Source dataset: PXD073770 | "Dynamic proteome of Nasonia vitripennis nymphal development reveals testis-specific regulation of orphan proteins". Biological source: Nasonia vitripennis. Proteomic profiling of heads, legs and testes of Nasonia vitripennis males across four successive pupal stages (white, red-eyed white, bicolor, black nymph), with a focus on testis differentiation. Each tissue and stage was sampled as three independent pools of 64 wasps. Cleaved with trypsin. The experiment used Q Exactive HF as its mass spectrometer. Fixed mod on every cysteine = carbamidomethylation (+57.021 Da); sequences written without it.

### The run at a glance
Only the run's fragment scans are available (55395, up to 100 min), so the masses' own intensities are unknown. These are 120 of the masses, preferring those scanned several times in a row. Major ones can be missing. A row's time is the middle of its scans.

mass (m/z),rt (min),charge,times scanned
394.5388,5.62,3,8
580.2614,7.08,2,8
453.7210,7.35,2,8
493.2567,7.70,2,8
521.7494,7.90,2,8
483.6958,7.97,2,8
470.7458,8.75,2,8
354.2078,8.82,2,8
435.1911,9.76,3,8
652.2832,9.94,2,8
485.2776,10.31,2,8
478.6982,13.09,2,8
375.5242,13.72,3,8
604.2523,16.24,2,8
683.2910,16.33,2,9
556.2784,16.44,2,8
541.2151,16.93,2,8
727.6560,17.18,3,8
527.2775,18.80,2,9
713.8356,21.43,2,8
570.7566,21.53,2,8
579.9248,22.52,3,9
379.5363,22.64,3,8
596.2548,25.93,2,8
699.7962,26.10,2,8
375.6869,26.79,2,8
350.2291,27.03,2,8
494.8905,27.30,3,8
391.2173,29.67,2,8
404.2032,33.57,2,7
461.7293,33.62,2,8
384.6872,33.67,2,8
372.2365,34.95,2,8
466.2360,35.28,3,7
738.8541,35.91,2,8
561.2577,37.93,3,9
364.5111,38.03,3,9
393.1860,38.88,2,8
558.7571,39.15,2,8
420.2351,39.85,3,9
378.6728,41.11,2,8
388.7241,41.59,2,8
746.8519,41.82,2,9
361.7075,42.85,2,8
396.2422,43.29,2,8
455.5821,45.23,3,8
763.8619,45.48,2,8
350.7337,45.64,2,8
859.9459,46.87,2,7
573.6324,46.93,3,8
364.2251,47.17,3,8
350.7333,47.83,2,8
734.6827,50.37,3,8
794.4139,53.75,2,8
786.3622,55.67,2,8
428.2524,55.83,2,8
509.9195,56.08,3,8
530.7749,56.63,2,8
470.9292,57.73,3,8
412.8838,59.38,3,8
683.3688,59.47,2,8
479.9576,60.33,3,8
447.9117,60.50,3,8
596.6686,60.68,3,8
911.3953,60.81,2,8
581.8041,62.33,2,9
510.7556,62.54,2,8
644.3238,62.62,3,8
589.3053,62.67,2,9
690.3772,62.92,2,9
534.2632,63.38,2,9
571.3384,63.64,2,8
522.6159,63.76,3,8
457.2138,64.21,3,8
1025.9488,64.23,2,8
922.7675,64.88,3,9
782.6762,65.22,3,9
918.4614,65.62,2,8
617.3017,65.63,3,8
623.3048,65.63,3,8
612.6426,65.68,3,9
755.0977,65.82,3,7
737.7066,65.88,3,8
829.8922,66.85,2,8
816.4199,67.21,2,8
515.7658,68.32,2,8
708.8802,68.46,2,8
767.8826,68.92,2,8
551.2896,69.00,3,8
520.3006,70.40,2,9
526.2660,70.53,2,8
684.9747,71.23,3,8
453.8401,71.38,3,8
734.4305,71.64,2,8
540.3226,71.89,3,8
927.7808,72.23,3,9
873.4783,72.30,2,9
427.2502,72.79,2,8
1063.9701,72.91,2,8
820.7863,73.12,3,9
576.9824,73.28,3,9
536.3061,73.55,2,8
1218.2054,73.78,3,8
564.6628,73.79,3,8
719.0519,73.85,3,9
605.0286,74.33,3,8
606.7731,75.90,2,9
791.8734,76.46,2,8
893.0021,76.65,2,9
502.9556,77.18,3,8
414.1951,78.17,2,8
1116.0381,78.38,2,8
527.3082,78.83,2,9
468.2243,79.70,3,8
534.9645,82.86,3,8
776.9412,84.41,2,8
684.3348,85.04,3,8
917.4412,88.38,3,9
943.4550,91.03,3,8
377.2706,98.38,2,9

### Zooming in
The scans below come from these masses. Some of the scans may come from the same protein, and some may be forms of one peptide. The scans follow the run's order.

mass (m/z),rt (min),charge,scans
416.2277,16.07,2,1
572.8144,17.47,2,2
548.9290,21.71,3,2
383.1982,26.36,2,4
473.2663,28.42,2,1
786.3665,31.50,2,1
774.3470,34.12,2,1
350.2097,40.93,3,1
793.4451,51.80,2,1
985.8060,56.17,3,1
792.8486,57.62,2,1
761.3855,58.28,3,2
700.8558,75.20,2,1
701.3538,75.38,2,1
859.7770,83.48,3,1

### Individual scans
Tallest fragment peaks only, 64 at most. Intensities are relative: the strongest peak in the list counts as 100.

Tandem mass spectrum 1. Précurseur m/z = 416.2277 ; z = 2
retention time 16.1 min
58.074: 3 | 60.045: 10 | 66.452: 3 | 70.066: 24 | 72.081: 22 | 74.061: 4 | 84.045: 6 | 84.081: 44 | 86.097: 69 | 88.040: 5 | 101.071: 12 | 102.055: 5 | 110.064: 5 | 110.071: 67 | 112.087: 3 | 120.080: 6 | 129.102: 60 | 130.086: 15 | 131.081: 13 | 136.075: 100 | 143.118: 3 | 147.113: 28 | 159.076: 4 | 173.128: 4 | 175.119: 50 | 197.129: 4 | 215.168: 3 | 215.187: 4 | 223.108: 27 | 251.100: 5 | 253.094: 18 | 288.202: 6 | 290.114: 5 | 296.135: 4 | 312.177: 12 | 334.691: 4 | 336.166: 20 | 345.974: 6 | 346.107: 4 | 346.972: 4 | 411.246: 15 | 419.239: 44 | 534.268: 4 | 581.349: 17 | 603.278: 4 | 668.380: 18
Match: YSGLVHR
Certainty: 0.99
Lower-ranked matches: none in contention
From: Large ribosomal subunit protein eL28 (A0A7M7T695)
Interpreted peaks: y1 = 175.119, y2 = 312.177, y3 = 411.246, y5 = 581.349, y6 = 668.380, y6²⁺ = 334.691, b2 = 251.100, b3-H2O = 290.114, a2 = 223.108, imm(S) = 60.045, imm(V) = 72.081, imm(L/I) = 86.097, imm(H) = 110.071, imm(R-NH3) = 112.087, imm(Y) = 136.075

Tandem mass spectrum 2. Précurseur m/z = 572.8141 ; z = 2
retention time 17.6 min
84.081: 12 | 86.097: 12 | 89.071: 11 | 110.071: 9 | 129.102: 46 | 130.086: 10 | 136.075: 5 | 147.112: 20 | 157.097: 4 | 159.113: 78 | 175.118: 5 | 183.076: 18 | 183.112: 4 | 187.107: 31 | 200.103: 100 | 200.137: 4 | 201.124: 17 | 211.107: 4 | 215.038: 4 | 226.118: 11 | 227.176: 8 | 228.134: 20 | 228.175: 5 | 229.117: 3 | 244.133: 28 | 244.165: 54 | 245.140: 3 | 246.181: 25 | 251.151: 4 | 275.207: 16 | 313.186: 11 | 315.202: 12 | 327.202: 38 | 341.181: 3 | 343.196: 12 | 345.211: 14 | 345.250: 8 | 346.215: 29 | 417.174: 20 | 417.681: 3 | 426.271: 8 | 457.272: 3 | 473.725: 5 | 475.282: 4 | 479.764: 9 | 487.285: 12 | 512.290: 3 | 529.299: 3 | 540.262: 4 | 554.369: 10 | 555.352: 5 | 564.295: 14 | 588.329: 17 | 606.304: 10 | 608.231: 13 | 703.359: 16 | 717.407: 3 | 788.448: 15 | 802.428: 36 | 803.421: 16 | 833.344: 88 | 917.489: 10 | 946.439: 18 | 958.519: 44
Match: SVGVVDTPDKK
Certainty: 0.99
Lower-ranked matches: none in contention
From: Large ribosomal subunit protein eL28 (A0A7M7T695)
Interpreted peaks: y1 = 147.112, y2 = 275.207, y4 = 487.285, y5 = 588.329, y6 = 703.359, y7 = 802.428, y9 = 958.519, y9²⁺ = 479.764, y10²⁺ = 529.299, b2 = 187.107, b4 = 343.196, y1-H2O = 129.102, y1-NH3 = 130.086, b3-H2O = 226.118, a2 = 159.113, a4 = 315.202, parent-NH3²⁺ = 564.295, internal PDK = 341.181, imm(K-NH3) = 84.081

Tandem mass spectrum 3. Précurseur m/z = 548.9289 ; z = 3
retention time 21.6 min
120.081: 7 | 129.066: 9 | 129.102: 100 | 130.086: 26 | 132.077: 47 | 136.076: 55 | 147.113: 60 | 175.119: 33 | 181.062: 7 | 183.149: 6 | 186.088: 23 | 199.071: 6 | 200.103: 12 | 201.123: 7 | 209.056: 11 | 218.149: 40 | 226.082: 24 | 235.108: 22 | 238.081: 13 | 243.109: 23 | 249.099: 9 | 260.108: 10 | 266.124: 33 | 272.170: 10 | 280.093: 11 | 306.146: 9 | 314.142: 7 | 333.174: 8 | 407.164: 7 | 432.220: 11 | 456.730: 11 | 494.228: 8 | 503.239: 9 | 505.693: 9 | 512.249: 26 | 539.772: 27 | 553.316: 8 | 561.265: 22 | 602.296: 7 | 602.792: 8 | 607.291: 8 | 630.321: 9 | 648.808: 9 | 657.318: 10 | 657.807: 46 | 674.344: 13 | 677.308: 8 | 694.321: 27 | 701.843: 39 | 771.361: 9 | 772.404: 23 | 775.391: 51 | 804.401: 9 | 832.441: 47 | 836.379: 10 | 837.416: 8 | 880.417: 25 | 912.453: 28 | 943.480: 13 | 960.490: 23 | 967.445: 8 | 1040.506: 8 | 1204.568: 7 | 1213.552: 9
Match: NQAQYQHTLEQER
Certainty: 0.99
Lower-ranked matches: none in contention
From: Centrosomin N-terminal motif 1 domain-containing protein (A0A7M7M1N5)
Interpreted peaks: y1 = 175.119, y3 = 432.220, y4 = 561.265, y5 = 674.344, y6 = 775.391, y7 = 912.453, y7²⁺ = 456.730, y8 = 1040.506, y9²⁺ = 602.296, y11²⁺ = 701.843, b2 = 243.109, b3 = 314.142, b10 = 1213.552, b10²⁺ = 607.291, y5-NH3 = 657.318, y8-NH3²⁺ = 512.249, y10-NH3²⁺ = 657.807, b2-NH3 = 226.082, imm(Y) = 136.076, y9²⁺ 13C = 602.792

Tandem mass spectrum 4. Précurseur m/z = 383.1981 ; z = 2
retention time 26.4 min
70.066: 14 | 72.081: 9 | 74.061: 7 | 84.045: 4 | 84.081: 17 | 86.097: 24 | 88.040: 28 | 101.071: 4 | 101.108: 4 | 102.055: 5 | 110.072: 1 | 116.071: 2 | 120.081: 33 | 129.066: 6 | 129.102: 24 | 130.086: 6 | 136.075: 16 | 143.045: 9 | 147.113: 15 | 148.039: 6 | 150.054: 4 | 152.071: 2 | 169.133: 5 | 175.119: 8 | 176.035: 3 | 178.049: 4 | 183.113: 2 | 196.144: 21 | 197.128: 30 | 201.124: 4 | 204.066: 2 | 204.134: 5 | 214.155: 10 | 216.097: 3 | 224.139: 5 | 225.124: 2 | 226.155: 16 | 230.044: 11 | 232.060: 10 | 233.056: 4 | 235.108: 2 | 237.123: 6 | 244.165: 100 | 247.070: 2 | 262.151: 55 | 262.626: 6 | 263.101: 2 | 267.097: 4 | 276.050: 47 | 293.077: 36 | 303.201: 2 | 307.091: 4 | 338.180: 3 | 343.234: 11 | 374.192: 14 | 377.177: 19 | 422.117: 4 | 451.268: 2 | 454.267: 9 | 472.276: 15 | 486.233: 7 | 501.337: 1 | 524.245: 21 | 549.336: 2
Match: unidentified

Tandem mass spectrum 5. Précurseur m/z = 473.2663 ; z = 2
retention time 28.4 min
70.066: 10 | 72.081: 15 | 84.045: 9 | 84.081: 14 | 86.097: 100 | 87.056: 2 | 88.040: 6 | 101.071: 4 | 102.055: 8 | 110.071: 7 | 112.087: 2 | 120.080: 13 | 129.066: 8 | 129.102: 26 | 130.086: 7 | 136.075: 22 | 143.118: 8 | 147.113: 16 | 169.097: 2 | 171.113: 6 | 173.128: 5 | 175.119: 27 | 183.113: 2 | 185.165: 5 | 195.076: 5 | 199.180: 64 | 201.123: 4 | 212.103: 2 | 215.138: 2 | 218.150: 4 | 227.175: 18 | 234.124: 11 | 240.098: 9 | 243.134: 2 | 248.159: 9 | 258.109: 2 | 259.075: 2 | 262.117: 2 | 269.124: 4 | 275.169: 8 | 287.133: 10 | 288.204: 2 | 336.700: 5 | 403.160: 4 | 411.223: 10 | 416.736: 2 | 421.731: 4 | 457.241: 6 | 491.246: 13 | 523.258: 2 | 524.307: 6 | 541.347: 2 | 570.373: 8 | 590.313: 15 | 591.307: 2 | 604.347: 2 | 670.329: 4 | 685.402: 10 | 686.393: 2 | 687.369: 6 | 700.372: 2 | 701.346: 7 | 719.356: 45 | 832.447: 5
Match: LIEVSEGAK
Certainty: 0.90
Lower-ranked matches: IIEVGDTAK 0.05
More than one peptide fits the precursor and some of the fragments.
From: Enoyl reductase (ER) domain-containing protein (100119905, A0A7M7HDZ6)
Interpreted peaks, assuming the first: y1 = 147.113, y2 = 218.150, y3 = 275.169, y5 = 491.246, y6 = 590.313, y7 = 719.356, y8 = 832.447, b2 = 227.175, y1-H2O = 129.102, y1-NH3 = 130.086, y2-NH3 = 201.123, y7-H2O = 701.346, b5-H2O = 524.307, a2 = 199.180, internal GA-CO = 101.071, internal GA = 129.066, internal IE-CO = 215.138, internal EGA-H2O = 240.098, internal IE = 243.134, internal EGA = 258.109, imm(V) = 72.081, imm(E-H2O) = 84.045, imm(K-NH3) = 84.081, imm(L/I) = 86.097, imm(E) = 102.055

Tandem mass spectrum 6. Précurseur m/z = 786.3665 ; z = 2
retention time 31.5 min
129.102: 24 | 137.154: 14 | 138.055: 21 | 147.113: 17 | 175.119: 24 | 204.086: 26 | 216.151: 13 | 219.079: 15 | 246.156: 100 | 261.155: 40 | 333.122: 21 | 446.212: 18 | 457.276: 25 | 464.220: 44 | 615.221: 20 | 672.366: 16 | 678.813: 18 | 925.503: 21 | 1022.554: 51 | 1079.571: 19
Match: M[+15.9949]ANCGPPGVSGAPVGGK
Certainty: 0.99
Lower-ranked matches: none in contention
From: Tubulin polymerization-promoting protein homolog (A0A7M7G5M3)
Interpreted peaks: y1 = 147.113, y3 = 261.155, y5 = 457.276, y8 = 672.366, y11 = 925.503, y12 = 1022.554, b2 = 219.079, b3 = 333.122, y1-H2O = 129.102

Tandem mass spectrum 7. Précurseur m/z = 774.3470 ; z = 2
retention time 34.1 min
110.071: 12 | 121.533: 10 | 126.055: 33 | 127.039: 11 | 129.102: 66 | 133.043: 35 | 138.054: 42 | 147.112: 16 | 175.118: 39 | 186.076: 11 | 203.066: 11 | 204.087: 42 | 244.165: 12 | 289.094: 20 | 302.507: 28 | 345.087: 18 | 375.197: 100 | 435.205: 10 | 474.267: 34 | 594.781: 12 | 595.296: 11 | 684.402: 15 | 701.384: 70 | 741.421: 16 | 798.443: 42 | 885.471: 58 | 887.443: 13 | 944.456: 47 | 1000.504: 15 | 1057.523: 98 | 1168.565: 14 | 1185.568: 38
Match: DSCQGDSGGPLVAER
Certainty: 0.90
Lower-ranked matches: none in contention
From: Peptidase S1 domain-containing protein (A0A7M6UDL4)
Interpreted peaks: y1 = 175.118, y3 = 375.197, y4 = 474.267, y6 = 684.402, y7 = 741.421, y8 = 798.443, y9 = 885.471, y10 = 1000.504, y11 = 1057.523, y12 = 1185.568, b2 = 203.066, y12-NH3 = 1168.565, b3-H2O = 345.087, internal CQ = 289.094, imm(C(cam)) = 133.043

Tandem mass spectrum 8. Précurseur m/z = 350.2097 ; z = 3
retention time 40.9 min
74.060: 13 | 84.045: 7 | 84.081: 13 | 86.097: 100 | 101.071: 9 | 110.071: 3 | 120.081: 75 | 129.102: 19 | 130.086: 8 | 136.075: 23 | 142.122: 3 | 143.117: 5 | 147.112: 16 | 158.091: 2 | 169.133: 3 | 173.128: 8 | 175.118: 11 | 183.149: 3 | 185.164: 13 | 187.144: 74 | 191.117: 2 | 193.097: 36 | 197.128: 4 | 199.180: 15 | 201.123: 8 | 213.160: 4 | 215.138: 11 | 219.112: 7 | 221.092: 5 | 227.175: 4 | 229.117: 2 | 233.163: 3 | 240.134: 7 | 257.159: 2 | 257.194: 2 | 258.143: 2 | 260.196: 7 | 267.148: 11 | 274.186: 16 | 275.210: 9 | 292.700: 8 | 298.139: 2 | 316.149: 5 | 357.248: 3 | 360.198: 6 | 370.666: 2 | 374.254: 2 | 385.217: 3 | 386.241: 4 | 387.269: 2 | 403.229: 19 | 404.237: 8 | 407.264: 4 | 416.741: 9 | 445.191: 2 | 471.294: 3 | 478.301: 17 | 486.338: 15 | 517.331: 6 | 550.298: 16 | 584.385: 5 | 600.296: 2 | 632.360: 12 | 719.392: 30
Match: unknown

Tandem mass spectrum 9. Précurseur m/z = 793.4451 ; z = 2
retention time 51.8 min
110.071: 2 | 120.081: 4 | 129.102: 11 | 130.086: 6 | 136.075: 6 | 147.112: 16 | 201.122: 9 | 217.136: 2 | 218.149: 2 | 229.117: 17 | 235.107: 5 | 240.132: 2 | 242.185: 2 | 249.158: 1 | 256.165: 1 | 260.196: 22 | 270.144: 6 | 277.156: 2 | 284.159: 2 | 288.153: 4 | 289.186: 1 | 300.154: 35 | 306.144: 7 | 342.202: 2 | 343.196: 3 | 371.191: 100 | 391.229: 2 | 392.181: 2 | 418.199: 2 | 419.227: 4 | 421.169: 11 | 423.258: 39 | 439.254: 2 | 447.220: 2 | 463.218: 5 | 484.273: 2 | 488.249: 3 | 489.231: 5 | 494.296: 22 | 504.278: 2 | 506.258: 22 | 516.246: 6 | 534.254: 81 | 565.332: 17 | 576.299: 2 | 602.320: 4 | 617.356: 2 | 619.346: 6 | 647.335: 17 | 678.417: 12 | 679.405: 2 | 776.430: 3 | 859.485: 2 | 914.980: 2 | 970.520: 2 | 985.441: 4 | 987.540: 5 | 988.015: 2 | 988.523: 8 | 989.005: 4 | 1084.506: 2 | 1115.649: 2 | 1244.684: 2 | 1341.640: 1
Match: DLIEKQELLSQAAK
Certainty: 0.90
Lower-ranked matches: none in contention
From: Centrosomin N-terminal motif 1 domain-containing protein (A0A7M7M1N5)
Interpreted peaks: y1 = 147.112, y2 = 218.149, y3 = 289.186, y5 = 504.278, y6 = 617.356, y8 = 859.485, y9 = 987.540, y10 = 1115.649, y11 = 1244.684, b2 = 229.117, b3 = 342.202, y1-H2O = 129.102, y1-NH3 = 130.086, y9-NH3 = 970.520, a2 = 201.122

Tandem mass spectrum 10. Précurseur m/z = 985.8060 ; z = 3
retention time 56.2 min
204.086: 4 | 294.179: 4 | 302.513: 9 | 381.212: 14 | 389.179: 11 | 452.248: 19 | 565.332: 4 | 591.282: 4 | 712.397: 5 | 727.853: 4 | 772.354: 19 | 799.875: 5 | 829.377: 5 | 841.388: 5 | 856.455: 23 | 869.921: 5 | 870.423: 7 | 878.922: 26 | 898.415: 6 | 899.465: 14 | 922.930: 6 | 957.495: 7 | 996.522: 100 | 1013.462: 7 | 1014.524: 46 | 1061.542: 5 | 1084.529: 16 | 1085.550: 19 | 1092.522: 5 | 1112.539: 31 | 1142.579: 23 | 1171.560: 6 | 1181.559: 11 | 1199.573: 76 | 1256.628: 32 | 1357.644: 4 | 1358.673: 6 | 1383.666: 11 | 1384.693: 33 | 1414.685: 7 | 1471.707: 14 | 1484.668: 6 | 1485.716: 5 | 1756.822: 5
Match: VSDGEQRPGSVSPSTGGTGGGAGTGSFIASFK
Certainty: 0.99
Lower-ranked matches: none in contention
From: Tubulin polymerization-promoting protein homolog (A0A7M7G5M3)
Interpreted peaks: y2 = 294.179, y3 = 381.212, y4 = 452.248, y5 = 565.332, y6 = 712.397, y8 = 856.455, y9 = 957.495, y10 = 1014.524, y11 = 1085.550, y12 = 1142.579, y14 = 1256.628, y16 = 1414.685, y17 = 1471.707, y25²⁺ = 1092.522, b7 = 772.354, b10 = 1013.462, b11 = 1112.539, b12 = 1199.573, b14 = 1383.666, b15 = 1484.668, b17²⁺ = 799.875, b19 = 1756.822, b19²⁺ = 878.922, y10-H2O = 996.522, y17-NH3²⁺ = 727.853, y20-H2O²⁺ = 869.921, y20-NH3²⁺ = 870.423, b12-H2O = 1181.559, b12-H2O²⁺ = 591.282, b18-H2O²⁺ = 841.388, b20-H2O²⁺ = 898.415, a11 = 1084.529, a12 = 1171.560

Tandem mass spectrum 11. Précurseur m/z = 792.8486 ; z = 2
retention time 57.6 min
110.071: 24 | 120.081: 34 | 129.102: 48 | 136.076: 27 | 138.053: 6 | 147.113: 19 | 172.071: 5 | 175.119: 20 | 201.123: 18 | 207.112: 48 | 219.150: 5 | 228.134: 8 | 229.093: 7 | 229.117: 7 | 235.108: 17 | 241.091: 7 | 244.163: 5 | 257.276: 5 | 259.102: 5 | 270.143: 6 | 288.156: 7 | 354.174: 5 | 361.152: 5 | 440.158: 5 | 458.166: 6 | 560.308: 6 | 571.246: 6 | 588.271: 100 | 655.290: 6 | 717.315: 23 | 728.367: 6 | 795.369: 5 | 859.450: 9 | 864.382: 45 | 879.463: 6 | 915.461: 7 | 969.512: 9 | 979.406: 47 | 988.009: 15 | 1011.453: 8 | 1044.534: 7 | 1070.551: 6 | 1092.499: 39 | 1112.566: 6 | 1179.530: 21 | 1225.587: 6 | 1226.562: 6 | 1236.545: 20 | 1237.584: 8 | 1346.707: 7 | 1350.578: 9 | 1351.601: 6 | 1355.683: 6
Match: SFNGSLDFEPSNDR
Certainty: 0.99
Lower-ranked matches: none in contention
From: Centrosomin N-terminal motif 1 domain-containing protein (A0A7M7M1N5)
Interpreted peaks: y1 = 175.119, y5 = 588.271, y6 = 717.315, y7 = 864.382, y8 = 979.406, y9 = 1092.499, y10 = 1179.530, y11 = 1236.545, y12 = 1350.578, b2 = 235.108, y5-NH3 = 571.246, a2 = 207.112, internal NG = 172.071, internal SL = 201.123, internal LD = 229.117, internal NGS-H2O = 241.091, internal NGS = 259.102, imm(F) = 120.081

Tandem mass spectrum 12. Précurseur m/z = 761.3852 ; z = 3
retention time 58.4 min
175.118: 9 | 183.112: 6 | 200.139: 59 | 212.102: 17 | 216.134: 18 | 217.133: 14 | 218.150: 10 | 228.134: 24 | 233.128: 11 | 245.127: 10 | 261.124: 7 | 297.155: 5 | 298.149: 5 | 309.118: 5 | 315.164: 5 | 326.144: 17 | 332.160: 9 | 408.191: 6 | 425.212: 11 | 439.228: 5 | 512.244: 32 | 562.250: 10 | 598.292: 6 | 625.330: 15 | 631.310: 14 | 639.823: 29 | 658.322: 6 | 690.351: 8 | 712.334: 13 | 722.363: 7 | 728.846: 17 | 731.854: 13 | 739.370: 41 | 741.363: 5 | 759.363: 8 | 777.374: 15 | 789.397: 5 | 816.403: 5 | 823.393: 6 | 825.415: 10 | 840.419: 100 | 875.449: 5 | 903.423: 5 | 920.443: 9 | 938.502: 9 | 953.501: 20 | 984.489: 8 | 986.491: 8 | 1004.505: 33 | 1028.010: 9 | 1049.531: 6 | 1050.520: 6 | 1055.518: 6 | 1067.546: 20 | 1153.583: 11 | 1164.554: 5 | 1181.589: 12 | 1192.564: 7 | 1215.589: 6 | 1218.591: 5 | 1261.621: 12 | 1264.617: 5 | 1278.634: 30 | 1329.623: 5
Match: NISKPFSTEPNNLTNLSSYR
Certainty: 0.99
Lower-ranked matches: none in contention
From: Large ribosomal subunit protein eL28 (A0A7M7T695)
Interpreted peaks: y1 = 175.118, y3 = 425.212, y4 = 512.244, y5 = 625.330, y6 = 739.370, y7 = 840.419, y8 = 953.501, y9 = 1067.546, y10 = 1181.589, y11 = 1278.634, y11²⁺ = 639.823, y16²⁺ = 920.443, y17²⁺ = 984.489, y18²⁺ = 1028.010, b2 = 228.134, b3 = 315.164, b8 = 875.449, b9 = 1004.505, b11 = 1215.589, b12 = 1329.623, y3-NH3 = 408.191, y7-NH3 = 823.393, y9-H2O = 1049.531, y9-NH3 = 1050.520, y10-NH3 = 1164.554, y11-NH3 = 1261.621, y11-NH3²⁺ = 631.310, b3-H2O = 297.155, b9-H2O = 986.491, a2 = 200.139, internal PN = 212.102, internal SK = 216.134, internal PF-CO = 217.133, internal PF = 245.127, internal PNN = 326.144, internal PFS = 332.160, internal PNNL = 439.228, internal PFSTE = 562.250

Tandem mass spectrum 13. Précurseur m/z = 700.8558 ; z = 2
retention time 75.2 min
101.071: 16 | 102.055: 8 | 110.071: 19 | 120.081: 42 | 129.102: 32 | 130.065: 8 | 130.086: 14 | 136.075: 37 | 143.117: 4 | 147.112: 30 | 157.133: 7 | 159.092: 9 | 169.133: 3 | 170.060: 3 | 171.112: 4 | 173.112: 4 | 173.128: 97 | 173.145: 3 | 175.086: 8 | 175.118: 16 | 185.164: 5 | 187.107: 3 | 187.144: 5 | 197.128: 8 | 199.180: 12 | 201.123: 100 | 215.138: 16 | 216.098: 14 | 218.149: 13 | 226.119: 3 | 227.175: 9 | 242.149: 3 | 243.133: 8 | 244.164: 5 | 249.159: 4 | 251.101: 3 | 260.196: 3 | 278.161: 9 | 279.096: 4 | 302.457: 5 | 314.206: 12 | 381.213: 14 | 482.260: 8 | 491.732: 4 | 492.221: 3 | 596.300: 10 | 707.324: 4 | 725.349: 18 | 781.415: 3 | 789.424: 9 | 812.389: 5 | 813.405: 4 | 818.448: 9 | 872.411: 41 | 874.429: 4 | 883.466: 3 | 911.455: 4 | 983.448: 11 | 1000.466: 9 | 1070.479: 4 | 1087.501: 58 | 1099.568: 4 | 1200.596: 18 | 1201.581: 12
Match: SLLSQFENTYAK
Certainty: 0.99
Lower-ranked matches: none in contention
From: Centrosomin N-terminal motif 1 domain-containing protein (A0A7M7M1N5)
Interpreted peaks: y1 = 147.112, y2 = 218.149, y3 = 381.213, y4 = 482.260, y5 = 596.300, y6 = 725.349, y7 = 872.411, y8 = 1000.466, y9 = 1087.501, y10 = 1200.596, b2 = 201.123, b3 = 314.206, y1-H2O = 129.102, y1-NH3 = 130.086, y8-NH3 = 983.448, y8-H2O²⁺ = 491.732, y8-NH3²⁺ = 492.221, y9-NH3 = 1070.479, a2 = 173.128, internal LL-CO = 199.180, internal SQ = 216.098, internal LL = 227.175, imm(Q) = 101.071, imm(E) = 102.055, imm(F) = 120.081, imm(Y) = 136.075

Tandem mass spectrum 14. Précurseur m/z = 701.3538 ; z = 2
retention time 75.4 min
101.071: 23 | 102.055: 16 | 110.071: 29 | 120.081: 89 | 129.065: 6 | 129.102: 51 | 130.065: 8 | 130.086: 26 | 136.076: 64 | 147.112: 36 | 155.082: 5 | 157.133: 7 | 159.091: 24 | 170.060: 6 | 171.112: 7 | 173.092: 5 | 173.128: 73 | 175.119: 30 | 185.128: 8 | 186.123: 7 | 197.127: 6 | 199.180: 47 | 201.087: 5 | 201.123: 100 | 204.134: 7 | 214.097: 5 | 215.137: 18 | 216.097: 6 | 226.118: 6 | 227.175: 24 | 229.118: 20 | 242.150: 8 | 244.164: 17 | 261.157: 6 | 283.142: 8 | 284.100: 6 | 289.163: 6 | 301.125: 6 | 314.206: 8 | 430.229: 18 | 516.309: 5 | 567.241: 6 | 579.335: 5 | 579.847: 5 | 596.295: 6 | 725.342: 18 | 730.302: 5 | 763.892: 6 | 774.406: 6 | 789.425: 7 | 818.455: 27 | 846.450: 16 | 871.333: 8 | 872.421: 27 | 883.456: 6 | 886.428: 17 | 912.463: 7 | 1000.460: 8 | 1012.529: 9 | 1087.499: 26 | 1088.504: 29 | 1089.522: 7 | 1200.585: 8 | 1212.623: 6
Match: SLLSQFENTYAK isolated at M+1
Certainty: 0.90
Lower-ranked matches: none in contention
From: Centrosomin N-terminal motif 1 domain-containing protein (A0A7M7M1N5)
Interpreted peaks: y1 = 147.112, y5 = 596.295, y6 = 725.342, y7 = 872.421, y8 = 1000.460, y9 = 1087.499, y10 = 1200.585, b2 = 201.123, b3 = 314.206, y1-H2O = 129.102, y1-NH3 = 130.086, a2 = 173.128, internal LL-CO = 199.180, internal SQ = 216.097, internal LL = 227.175, imm(Q) = 101.071, imm(E) = 102.055, imm(F) = 120.081, imm(Y) = 136.076, y9 13C = 1088.504

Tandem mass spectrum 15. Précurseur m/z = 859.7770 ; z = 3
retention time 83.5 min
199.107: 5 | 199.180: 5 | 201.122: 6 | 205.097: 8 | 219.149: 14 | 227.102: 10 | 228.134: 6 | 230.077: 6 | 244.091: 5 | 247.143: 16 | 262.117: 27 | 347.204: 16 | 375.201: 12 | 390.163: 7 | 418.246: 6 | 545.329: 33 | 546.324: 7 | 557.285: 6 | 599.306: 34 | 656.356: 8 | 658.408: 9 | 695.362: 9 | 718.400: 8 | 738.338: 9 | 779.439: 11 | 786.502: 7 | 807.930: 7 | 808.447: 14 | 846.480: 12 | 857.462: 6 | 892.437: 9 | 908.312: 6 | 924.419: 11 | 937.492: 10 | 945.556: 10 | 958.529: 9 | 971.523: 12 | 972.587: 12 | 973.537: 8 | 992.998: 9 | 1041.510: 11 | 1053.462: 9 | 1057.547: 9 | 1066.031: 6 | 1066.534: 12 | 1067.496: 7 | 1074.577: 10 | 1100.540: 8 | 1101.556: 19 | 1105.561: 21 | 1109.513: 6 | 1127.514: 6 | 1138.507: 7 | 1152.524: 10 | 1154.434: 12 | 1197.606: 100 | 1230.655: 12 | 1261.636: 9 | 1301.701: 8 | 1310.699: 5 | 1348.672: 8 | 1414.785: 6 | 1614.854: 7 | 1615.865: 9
Match: FGGLAEQCVAEIDDVWKIPTSIK isolated at M+1
Certainty: 0.99
Lower-ranked matches: none in contention
From: Enoyl reductase (ER) domain-containing protein (100119905, A0A7M7HDZ6)
Interpreted peaks: y5 = 545.329, y6 = 658.408, y7 = 786.502, y8 = 972.587, y11 = 1301.701, y12 = 1414.785, y14 = 1614.854, y14²⁺ = 807.930, y15²⁺ = 857.462, y16²⁺ = 937.492, y18²⁺ = 1066.031, y19²⁺ = 1101.556, b2 = 205.097, b3 = 262.117, b4 = 375.201, y17-NH3²⁺ = 992.998, a4 = 347.204, internal GGL = 228.134, y18²⁺ 13C = 1066.534, y14 13C = 1615.865

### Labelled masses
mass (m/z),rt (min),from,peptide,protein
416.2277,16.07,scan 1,YSGLVHR,Large ribosomal subunit protein eL28 (A0A7M7T695)
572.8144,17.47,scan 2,SVGVVDTPDKK,Large ribosomal subunit protein eL28 (A0A7M7T695)
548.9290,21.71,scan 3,NQAQYQHTLEQER,Centrosomin N-terminal motif 1 domain-containing protein (A0A7M7M1N5)
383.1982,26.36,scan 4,unknown,-
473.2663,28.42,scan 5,LIEVSEGAK,Enoyl reductase (ER) domain-containing protein (A0A7M7HDZ6)
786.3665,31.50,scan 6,M[+15.9949]ANCGPPGVSGAPVGGK,Tubulin polymerization-promoting protein homolog (A0A7M7G5M3)
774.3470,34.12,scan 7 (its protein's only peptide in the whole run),DSCQGDSGGPLVAER,Peptidase S1 domain-containing protein (A0A7M6UDL4) (rests on one peptide)
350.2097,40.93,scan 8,unknown,-
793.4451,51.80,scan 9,DLIEKQELLSQAAK,Centrosomin N-terminal motif 1 domain-containing protein (A0A7M7M1N5)
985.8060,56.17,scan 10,VSDGEQRPGSVSPSTGGTGGGAGTGSFIASFK,Tubulin polymerization-promoting protein homolog (A0A7M7G5M3)
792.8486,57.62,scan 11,SFNGSLDFEPSNDR,Centrosomin N-terminal motif 1 domain-containing protein (A0A7M7M1N5)
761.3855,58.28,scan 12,NISKPFSTEPNNLTNLSSYR,Large ribosomal subunit protein eL28 (A0A7M7T695)
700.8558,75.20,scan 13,SLLSQFENTYAK,Centrosomin N-terminal motif 1 domain-containing protein (A0A7M7M1N5)
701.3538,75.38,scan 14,SLLSQFENTYAK isolated at M+1,Centrosomin N-terminal motif 1 domain-containing protein (A0A7M7M1N5)
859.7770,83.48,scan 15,FGGLAEQCVAEIDDVWKIPTSIK isolated at M+1,Enoyl reductase (ER) domain-containing protein (A0A7M7HDZ6)

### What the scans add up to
- Scans 1, 2 and 12: 3 peptides of Large ribosomal subunit protein eL28 (A0A7M7T695). These scans cover residues 22-48 and 50-60 of its 138 residues.
- Scans 3, 9, 11, 13 and 14: 4 peptides of Centrosomin N-terminal motif 1 domain-containing protein (A0A7M7M1N5). These scans cover residues 135-148, 163-175, 362-373 and 403-416 of its 1398 residues.
- Scans 5 and 15: 2 peptides of Enoyl reductase (ER) domain-containing protein (100119905, A0A7M7HDZ6). These scans cover residues 115-123 and 141-163 of its 407 residues.
- Scans 6 and 10: 2 peptides of Tubulin polymerization-promoting protein homolog (A0A7M7G5M3). These scans cover residues 31-62 and 141-157 of its 213 residues.